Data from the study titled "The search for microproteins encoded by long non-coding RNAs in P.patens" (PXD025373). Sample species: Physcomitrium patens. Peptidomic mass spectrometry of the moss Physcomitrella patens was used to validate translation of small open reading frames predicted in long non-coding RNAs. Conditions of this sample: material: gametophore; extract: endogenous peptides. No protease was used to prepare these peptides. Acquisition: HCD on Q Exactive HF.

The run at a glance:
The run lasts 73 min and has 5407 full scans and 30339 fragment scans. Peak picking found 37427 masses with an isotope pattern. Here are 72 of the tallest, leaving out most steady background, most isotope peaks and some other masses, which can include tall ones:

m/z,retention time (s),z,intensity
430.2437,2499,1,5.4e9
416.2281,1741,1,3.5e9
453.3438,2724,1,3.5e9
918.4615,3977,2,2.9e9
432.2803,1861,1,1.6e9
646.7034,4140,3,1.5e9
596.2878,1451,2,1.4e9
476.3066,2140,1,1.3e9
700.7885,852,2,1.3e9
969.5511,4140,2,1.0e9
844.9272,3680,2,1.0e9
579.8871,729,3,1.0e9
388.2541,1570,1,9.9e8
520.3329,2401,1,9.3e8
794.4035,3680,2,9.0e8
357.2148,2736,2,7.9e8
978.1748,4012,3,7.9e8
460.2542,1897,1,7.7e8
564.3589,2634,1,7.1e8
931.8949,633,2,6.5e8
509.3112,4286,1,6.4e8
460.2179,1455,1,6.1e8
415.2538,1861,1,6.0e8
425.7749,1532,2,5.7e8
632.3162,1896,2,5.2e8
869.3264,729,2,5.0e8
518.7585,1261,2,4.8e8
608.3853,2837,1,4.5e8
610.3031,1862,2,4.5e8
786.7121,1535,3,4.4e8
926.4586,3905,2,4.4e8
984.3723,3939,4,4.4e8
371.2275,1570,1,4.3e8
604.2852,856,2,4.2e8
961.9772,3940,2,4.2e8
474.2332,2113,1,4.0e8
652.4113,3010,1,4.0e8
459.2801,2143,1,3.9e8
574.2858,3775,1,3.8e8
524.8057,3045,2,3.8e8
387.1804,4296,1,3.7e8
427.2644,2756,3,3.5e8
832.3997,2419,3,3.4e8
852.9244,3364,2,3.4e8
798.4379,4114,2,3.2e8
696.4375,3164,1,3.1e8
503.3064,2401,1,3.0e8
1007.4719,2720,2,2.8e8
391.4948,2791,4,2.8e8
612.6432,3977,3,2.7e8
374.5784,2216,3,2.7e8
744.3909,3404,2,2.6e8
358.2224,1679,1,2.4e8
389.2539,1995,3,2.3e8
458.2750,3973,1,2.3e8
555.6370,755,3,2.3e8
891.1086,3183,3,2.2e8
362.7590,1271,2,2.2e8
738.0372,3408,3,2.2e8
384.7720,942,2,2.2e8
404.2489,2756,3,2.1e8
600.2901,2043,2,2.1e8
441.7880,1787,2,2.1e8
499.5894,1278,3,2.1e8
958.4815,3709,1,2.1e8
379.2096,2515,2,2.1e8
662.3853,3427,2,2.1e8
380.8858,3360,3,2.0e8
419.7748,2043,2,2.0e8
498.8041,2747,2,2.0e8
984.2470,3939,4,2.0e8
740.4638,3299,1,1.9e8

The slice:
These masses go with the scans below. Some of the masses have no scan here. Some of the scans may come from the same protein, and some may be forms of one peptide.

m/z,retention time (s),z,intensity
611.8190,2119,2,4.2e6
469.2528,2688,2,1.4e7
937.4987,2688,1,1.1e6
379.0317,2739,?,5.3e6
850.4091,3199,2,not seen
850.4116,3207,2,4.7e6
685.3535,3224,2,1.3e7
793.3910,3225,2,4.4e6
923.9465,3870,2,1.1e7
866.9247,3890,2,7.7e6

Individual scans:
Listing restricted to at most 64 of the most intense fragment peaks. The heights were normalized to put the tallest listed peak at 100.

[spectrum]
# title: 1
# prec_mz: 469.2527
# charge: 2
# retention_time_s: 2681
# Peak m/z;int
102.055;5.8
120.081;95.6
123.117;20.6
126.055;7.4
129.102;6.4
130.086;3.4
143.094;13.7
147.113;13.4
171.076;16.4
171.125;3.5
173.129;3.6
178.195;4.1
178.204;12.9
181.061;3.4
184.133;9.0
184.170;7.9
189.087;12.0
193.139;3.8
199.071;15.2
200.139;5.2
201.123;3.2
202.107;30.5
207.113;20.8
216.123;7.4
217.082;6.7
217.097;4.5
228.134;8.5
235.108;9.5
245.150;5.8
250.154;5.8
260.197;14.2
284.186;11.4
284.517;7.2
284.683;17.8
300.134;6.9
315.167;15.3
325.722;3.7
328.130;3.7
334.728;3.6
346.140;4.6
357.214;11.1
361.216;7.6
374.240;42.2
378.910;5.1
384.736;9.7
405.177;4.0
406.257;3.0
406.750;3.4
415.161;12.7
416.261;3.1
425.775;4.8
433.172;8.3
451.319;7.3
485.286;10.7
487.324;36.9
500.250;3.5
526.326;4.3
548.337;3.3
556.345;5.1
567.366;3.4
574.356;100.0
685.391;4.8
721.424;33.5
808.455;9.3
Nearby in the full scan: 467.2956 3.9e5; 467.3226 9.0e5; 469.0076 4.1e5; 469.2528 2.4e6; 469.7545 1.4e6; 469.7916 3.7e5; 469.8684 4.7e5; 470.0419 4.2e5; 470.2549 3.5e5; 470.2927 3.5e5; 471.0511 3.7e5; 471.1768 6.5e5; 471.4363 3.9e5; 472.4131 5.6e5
Peptide: ESFSINLK
Match probability: 99%
Ions assigned: y1 = 147.113, y2 = 260.197, y3 = 374.240, y4 = 487.324, y5 = 574.356, y6 = 721.424, y6^2 = 361.216, y7 = 808.455, b2 = 217.082, y1-18 = 129.102, y1-17 = 130.086, y3-17 = 357.214, y5-18 = 556.345, b2-18 = 199.071, b3-18 = 346.140, b4-18 = 433.172, a1 = 102.055, a2 = 189.087, internal SI-28 = 173.129, internal IN-28 = 200.139, internal SI = 201.123, internal SF-28 = 207.113, internal SF-18 = 217.097, internal IN = 228.134, internal SF = 235.108, internal SIN = 315.167, F immonium = 120.081

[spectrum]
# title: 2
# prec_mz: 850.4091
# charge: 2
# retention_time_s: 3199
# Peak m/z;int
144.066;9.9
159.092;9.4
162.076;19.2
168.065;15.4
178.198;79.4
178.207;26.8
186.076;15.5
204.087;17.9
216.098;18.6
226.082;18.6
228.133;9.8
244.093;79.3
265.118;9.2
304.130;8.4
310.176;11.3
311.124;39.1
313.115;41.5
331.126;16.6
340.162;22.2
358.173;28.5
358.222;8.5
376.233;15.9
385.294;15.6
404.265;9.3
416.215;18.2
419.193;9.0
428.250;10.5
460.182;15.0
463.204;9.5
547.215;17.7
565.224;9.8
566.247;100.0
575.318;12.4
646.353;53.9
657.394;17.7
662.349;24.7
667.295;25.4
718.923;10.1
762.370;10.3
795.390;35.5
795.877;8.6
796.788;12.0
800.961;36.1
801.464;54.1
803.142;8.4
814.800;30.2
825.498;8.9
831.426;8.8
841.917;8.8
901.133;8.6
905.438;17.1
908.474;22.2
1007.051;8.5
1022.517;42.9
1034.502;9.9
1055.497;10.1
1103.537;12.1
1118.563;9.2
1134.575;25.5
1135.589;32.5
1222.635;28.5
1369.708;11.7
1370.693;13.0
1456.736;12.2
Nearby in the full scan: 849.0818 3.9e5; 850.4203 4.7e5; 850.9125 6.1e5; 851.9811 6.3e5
Peptide: NESFSINLKTPGTYE
Match probability: 99%
Ions assigned: y2 = 311.124, y5 = 566.247, y6 = 667.295, y7 = 795.390, y8 = 908.474, y9 = 1022.517, y11 = 1222.635, y12 = 1369.708, y13 = 1456.736, b2 = 244.093, b3 = 331.126, b5 = 565.224, b8 = 905.438, b10 = 1134.575, b2-18 = 226.082, b3-18 = 313.115, b4-18 = 460.182, b5-18 = 547.215, a2 = 216.098, internal IN = 228.133, internal TY = 265.118, internal PGTY = 419.193, internal SINL = 428.250

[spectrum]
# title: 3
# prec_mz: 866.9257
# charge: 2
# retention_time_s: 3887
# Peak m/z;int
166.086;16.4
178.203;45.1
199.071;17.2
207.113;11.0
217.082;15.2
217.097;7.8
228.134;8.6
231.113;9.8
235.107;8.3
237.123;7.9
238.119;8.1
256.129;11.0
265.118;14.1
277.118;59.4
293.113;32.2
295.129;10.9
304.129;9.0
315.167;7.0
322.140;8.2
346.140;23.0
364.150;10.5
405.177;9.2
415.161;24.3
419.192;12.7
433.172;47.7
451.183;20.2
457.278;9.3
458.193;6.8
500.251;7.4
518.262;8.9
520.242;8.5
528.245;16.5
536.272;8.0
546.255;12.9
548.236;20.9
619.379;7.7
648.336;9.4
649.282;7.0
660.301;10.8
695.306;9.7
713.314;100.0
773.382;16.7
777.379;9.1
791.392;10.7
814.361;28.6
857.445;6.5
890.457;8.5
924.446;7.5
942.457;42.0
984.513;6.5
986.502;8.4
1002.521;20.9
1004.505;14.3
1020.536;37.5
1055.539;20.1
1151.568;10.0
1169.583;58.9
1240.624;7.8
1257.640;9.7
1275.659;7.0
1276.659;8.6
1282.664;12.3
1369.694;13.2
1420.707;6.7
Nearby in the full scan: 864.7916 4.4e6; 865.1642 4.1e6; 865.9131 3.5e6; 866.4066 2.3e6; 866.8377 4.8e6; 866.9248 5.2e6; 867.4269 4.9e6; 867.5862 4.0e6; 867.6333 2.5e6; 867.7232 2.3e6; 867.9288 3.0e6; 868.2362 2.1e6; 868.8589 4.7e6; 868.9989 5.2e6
Against scan 1, the neutral mass is about 795.35 Da heavier. Recurring here: scan 1's b2. Moved by the same mass: scan 1's y1 to 942.457 (y8 here), y2 to 1055.539 (y9 here), y3 to 1169.583 (y10 here), y4 to 1282.664 (y11 here), y5 to 1369.694 (y12 here).
Peptide: ESFSINLKTPGTYEF
Match probability: 99%
Ions assigned: y1 = 166.086, y2 = 295.129, y3 = 458.193, y6 = 713.314, y7 = 814.361, y8 = 942.457, y9 = 1055.539, y10 = 1169.583, y11 = 1282.664, y12 = 1369.694, b2 = 217.082, b3 = 364.150, b4 = 451.183, b7 = 791.392, b9 = 1020.536, b12 = 1275.659, y2-18 = 277.118, y6-18 = 695.306, y8-18 = 924.446, y10-18 = 1151.568, b2-18 = 199.071, b3-18 = 346.140, b4-18 = 433.172, b5-18 = 546.255, b6-18 = 660.301, b7-18 = 773.382, b9-18 = 1002.521, b12-18 = 1257.640, b13-18 = 1420.707, internal SF-28 = 207.113, internal SF-18 = 217.097, internal IN = 228.134, internal SF = 235.107, internal TY-28 = 237.123, internal TPG-18 = 238.119, internal TPG = 256.129, internal TY = 265.118, internal YE = 293.113, internal SFS-18 = 304.129, internal SIN = 315.167, internal SFS = 322.140, internal PGTY = 419.192, internal NLKT = 457.278, internal PGTYE = 548.236, b12 13C = 1276.659

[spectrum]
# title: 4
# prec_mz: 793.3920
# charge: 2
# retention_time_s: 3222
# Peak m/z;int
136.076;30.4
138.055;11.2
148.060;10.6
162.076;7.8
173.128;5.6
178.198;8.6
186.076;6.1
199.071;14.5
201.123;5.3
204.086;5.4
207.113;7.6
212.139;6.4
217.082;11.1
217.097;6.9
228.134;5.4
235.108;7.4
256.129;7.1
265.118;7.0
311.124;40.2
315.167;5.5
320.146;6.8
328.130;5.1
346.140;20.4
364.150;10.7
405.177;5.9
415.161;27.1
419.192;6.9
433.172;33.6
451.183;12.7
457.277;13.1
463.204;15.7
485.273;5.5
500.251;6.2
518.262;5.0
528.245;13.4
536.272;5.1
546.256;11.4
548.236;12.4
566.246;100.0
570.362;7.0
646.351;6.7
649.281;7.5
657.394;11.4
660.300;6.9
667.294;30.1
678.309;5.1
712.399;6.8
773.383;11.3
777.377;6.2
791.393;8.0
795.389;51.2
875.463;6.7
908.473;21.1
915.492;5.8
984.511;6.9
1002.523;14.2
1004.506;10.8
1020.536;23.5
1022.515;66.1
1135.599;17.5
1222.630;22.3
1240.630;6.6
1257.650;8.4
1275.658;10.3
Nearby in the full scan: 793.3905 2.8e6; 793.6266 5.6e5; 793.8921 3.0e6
Against scan 2, this peptide measures about 114.03 Da lighter. Shared peaks include scan 2's y2, y5, y6, y7, y8, y9 and y11. Moved by the same mass: that scan's b5 to 451.183 (b4 here), b8 to 791.393 (b7 here), b10 to 1020.536 (b9 here).
Peptide: ESFSINLKTPGTYE
Match probability: 99%
Ions assigned: y1 = 148.060, y2 = 311.124, y5 = 566.246, y6 = 667.294, y7 = 795.389, y8 = 908.473, y9 = 1022.515, y10 = 1135.599, y11 = 1222.630, b2 = 217.082, b3 = 364.150, b4 = 451.183, b6 = 678.309, b7 = 791.393, b9 = 1020.536, b12 = 1275.658, y5-18 = 548.236, y6-18 = 649.281, y7-18 = 777.377, y9-18 = 1004.506, b2-18 = 199.071, b3-18 = 346.140, b4-18 = 433.172, b5-18 = 546.256, b6-18 = 660.300, b7-18 = 773.383, b9-18 = 1002.523, b12-18 = 1257.650, internal SI-28 = 173.128, internal SI = 201.123, internal SF-28 = 207.113, internal SF-18 = 217.097, internal IN = 228.134, internal SF = 235.108, internal TPG = 256.129, internal TY = 265.118, internal SIN = 315.167, internal PGTY = 419.192, internal NLKT = 457.277, Y immonium = 136.076

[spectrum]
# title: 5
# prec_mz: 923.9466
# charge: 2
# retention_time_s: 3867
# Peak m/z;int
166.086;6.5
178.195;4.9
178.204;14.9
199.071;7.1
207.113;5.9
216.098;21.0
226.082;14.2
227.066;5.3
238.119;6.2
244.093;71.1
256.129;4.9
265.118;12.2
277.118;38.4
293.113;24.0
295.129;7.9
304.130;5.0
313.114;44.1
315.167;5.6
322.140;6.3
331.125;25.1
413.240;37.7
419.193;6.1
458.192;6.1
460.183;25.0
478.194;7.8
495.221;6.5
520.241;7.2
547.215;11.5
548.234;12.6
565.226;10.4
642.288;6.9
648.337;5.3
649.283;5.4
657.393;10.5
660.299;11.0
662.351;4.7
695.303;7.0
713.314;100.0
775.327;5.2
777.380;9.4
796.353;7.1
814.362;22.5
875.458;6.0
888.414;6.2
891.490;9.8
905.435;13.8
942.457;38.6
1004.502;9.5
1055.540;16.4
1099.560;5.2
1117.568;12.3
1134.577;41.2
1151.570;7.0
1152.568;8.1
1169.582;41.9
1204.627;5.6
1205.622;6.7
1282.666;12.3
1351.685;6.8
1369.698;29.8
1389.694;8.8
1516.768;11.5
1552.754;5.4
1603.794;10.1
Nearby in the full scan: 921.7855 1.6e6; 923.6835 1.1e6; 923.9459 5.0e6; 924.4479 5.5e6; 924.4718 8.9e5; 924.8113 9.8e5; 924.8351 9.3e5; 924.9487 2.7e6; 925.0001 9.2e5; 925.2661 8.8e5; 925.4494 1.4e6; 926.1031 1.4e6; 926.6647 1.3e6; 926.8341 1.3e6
Against scan 3, this peptide measures about 114.04 Da heavier. Recurring here: scan 3's y3, y6, y7, y8, y9, y10, y11 and y12. Shifted by that mass: scan 3's b2 to 331.125 (b3 here), b3 to 478.194 (b4 here), b4 to 565.226 (b5 here), b7 to 905.435 (b8 here), b9 to 1134.577 (b10 here).
Peptide: NESFSINLKTPGTYEF
Match probability: 99%
Ions assigned: y1 = 166.086, y2 = 295.129, y3 = 458.192, y6 = 713.314, y7 = 814.362, y8 = 942.457, y9 = 1055.540, y10 = 1169.582, y11 = 1282.666, y12 = 1369.698, y13 = 1516.768, y14 = 1603.794, b2 = 244.093, b3 = 331.125, b4 = 478.194, b5 = 565.226, b8 = 905.435, b10 = 1134.577, b13 = 1389.694, b14 = 1552.754, y2-18 = 277.118, y6-18 = 695.303, y7-18 = 796.353, y10-18 = 1151.570, y12-18 = 1351.685, b2-18 = 226.082, b2-17 = 227.066, b3-18 = 313.114, b4-18 = 460.183, b5-18 = 547.215, b6-18 = 660.299, b7-17 = 775.327, b8-17 = 888.414, a2 = 216.098, internal TPG-18 = 238.119, internal TPG = 256.129, internal TY = 265.118, internal YE = 293.113, internal SFS-18 = 304.130, internal SIN = 315.167, internal SFS = 322.140, internal PGTY = 419.193, internal PGTYE = 548.234, y10-18 13C = 1152.568

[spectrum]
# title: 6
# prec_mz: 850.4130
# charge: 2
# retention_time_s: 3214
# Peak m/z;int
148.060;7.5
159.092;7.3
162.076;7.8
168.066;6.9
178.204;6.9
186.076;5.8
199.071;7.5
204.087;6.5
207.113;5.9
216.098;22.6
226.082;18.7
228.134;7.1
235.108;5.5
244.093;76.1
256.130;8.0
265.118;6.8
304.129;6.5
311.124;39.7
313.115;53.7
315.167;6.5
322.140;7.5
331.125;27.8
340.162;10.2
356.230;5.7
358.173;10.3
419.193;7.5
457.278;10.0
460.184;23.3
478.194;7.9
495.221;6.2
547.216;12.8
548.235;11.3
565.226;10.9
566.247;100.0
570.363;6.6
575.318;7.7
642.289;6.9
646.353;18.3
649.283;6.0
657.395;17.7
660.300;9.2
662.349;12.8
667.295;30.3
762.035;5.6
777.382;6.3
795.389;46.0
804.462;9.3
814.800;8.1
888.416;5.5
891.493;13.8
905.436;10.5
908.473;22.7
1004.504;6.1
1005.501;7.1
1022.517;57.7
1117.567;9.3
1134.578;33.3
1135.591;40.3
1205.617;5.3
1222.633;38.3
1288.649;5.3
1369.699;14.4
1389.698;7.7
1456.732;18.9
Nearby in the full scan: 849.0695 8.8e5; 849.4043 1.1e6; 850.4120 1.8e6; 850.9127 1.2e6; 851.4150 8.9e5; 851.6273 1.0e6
The same precursor as scan 2 and at about the same time. Recurring here: scan 2's y5, y6, y7, y8, y9, y11, y12 and y13.
Peptide: NESFSINLKTPGTYE
Match probability: 99%
Ions assigned: y1 = 148.060, y2 = 311.124, y5 = 566.247, y6 = 667.295, y7 = 795.389, y8 = 908.473, y9 = 1022.517, y10 = 1135.591, y11 = 1222.633, y12 = 1369.699, y13 = 1456.732, b2 = 244.093, b3 = 331.125, b4 = 478.194, b5 = 565.226, b8 = 905.436, b10 = 1134.578, b12 = 1288.649, b13 = 1389.698, y5-18 = 548.235, y6-18 = 649.283, y7-18 = 777.382, y9-18 = 1004.504, y11-17 = 1205.617, b2-18 = 226.082, b3-18 = 313.115, b4-18 = 460.184, b5-18 = 547.216, b6-18 = 660.300, b8-17 = 888.416, a2 = 216.098, internal SF-28 = 207.113, internal IN = 228.134, internal SF = 235.108, internal TPG = 256.130, internal TY = 265.118, internal SFS-18 = 304.129, internal SIN = 315.167, internal SFS = 322.140, internal NLK = 356.230, internal PGTY = 419.193, internal NLKT = 457.278, y9-18 13C = 1005.501

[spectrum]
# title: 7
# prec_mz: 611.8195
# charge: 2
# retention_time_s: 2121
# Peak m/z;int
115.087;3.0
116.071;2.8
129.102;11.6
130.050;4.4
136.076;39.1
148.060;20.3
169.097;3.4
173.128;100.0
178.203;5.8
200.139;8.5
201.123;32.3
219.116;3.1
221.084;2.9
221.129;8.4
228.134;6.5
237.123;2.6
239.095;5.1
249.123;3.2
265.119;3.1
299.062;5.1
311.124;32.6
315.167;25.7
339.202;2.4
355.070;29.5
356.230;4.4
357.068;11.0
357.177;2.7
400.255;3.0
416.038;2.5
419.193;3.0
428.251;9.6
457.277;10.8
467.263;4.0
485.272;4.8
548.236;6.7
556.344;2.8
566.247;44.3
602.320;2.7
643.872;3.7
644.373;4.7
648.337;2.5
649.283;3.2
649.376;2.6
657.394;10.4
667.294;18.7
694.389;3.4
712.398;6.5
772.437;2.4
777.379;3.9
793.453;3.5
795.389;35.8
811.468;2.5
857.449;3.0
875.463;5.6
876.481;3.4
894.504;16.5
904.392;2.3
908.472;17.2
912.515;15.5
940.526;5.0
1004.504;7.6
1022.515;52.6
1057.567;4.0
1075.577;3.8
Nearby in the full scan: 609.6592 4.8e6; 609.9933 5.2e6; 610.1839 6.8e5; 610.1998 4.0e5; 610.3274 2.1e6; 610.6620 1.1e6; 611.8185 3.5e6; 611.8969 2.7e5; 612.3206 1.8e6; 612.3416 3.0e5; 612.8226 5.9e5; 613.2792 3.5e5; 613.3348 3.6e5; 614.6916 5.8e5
Against scan 4, this peptide measures about 363.15 Da lighter. The peaks in common include that scan's y1, y2, y5, y6, y7, y8 and y9. Shifted by that mass: that scan's b6 to 315.167 (b3 here), b7 to 428.251 (b4 here), b9 to 657.394 (b6 here), b12 to 912.515 (b9 here).
Peptide: SINLKTPGTYE
Match probability: 99%
Ions assigned: y1 = 148.060, y2 = 311.124, y5 = 566.247, y6 = 667.294, y7 = 795.389, y8 = 908.472, y9 = 1022.515, b2 = 201.123, b3 = 315.167, b4 = 428.251, b5 = 556.344, b6 = 657.394, b8 = 811.468, b9 = 912.515, b10 = 1075.577, y1-18 = 130.050, y5-18 = 548.236, y6-18 = 649.283, y7-18 = 777.379, y9-18 = 1004.504, b8-18 = 793.453, b9-18 = 894.504, b10-18 = 1057.567, a2 = 173.128, a4 = 400.255, internal IN-28 = 200.139, internal IN = 228.134, internal TY-28 = 237.123, internal TY = 265.119, internal NLK = 356.230, internal TPGT = 357.177, internal PGTY = 419.193, internal NLKT = 457.277, Y immonium = 136.076

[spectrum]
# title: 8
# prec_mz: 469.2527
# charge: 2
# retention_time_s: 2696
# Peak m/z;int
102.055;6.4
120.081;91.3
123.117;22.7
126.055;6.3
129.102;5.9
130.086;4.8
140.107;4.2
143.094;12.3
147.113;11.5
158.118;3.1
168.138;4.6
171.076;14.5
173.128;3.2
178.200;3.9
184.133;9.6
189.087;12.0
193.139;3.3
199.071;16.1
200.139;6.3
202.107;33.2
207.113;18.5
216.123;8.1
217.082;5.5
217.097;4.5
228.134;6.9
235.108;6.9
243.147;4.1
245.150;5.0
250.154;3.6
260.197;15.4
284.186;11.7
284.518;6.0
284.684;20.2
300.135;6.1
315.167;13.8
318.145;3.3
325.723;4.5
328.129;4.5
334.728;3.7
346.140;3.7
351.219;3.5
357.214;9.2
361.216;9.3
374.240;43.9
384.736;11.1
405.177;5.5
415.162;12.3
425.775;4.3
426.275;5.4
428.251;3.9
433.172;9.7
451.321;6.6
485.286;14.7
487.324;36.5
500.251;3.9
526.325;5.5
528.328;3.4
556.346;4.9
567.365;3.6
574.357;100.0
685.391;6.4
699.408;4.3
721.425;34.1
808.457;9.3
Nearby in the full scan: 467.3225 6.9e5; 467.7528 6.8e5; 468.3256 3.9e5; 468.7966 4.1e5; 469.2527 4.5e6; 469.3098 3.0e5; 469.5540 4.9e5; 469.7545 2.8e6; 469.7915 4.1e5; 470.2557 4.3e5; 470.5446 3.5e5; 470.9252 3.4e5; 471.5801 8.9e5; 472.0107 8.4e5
The same precursor as scan 1 and at about the same time. The peaks in common include that scan's y1, y2, y3, y4, y5, y6, y6^2 and y7.
Peptide: ESFSINLK
Match probability: 99%
Ions assigned: y1 = 147.113, y2 = 260.197, y3 = 374.240, y4 = 487.324, y5 = 574.357, y6 = 721.425, y6^2 = 361.216, y7 = 808.457, b2 = 217.082, y1-18 = 129.102, y1-17 = 130.086, y3-17 = 357.214, y5-18 = 556.346, b2-18 = 199.071, b3-18 = 346.140, b4-18 = 433.172, a1 = 102.055, a2 = 189.087, internal IN-28 = 200.139, internal SF-28 = 207.113, internal SF-18 = 217.097, internal IN = 228.134, internal SF = 235.108, internal SIN = 315.167, internal SINL = 428.251, F immonium = 120.081

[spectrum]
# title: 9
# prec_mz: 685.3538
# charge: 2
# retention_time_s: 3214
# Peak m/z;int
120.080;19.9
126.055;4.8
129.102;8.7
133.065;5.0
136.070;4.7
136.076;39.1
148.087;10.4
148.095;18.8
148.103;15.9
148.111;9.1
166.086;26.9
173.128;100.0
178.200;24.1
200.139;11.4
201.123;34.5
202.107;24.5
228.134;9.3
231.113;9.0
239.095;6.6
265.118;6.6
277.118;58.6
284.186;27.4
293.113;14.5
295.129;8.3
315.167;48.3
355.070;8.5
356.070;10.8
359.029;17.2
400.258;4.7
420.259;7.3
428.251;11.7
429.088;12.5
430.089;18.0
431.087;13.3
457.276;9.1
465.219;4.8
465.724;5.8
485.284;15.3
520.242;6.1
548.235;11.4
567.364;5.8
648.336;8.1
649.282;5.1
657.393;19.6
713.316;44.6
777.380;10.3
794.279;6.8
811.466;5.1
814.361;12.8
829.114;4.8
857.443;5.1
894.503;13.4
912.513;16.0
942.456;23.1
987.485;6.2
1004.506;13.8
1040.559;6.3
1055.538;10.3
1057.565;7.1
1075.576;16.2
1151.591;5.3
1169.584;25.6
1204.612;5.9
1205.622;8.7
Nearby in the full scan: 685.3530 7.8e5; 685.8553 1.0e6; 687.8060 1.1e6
Relative to scan 7, the neutral mass is about 147.07 Da heavier. Recurring here: that scan's b2, b3, b4, b6, b8, b9 and b10. Moved by the same mass: scan 7's y1 to 295.129 (y2 here), y5 to 713.316 (y6 here), y6 to 814.361 (y7 here), y7 to 942.456 (y8 here), y8 to 1055.538 (y9 here).
Peptide: SINLKTPGTYEF
Match probability: 99%
Ions assigned: y1 = 166.086, y2 = 295.129, y6 = 713.316, y7 = 814.361, y8 = 942.456, y9 = 1055.538, y10 = 1169.584, b2 = 201.123, b3 = 315.167, b4 = 428.251, b6 = 657.393, b8 = 811.466, b9 = 912.513, b10 = 1075.576, b11 = 1204.612, y2-18 = 277.118, b9-18 = 894.503, b10-18 = 1057.565, a2 = 173.128, a4 = 400.258, internal IN-28 = 200.139, internal IN = 228.134, internal TY = 265.118, internal YE = 293.113, internal NLKT = 457.276, internal PGTYE = 548.235, F immonium = 120.080, Y immonium = 136.076, b11 13C = 1205.622

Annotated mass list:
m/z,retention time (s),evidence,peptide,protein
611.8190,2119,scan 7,SINLKTPGTYE,Plastocyanin (A9RT82)
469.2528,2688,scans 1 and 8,ESFSINLK,Plastocyanin (A9RT82)
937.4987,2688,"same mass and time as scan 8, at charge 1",ESFSINLK,Plastocyanin (A9RT82)
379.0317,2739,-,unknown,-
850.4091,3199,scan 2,NESFSINLKTPGTYE,Plastocyanin (A9RT82)
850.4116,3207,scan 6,NESFSINLKTPGTYE,Plastocyanin (A9RT82)
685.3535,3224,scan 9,SINLKTPGTYEF,Plastocyanin (A9RT82)
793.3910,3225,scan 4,ESFSINLKTPGTYE,Plastocyanin (A9RT82)
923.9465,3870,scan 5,NESFSINLKTPGTYEF,Plastocyanin (A9RT82)
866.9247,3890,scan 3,ESFSINLKTPGTYEF,Plastocyanin (A9RT82)

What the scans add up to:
- Scans 1, 2, 3, 4, 5, 6, 7, 8 and 9: 7 peptides of Plastocyanin (LOC112274486, A9RT82). These scans cover residues 135-150 of its 167 residues.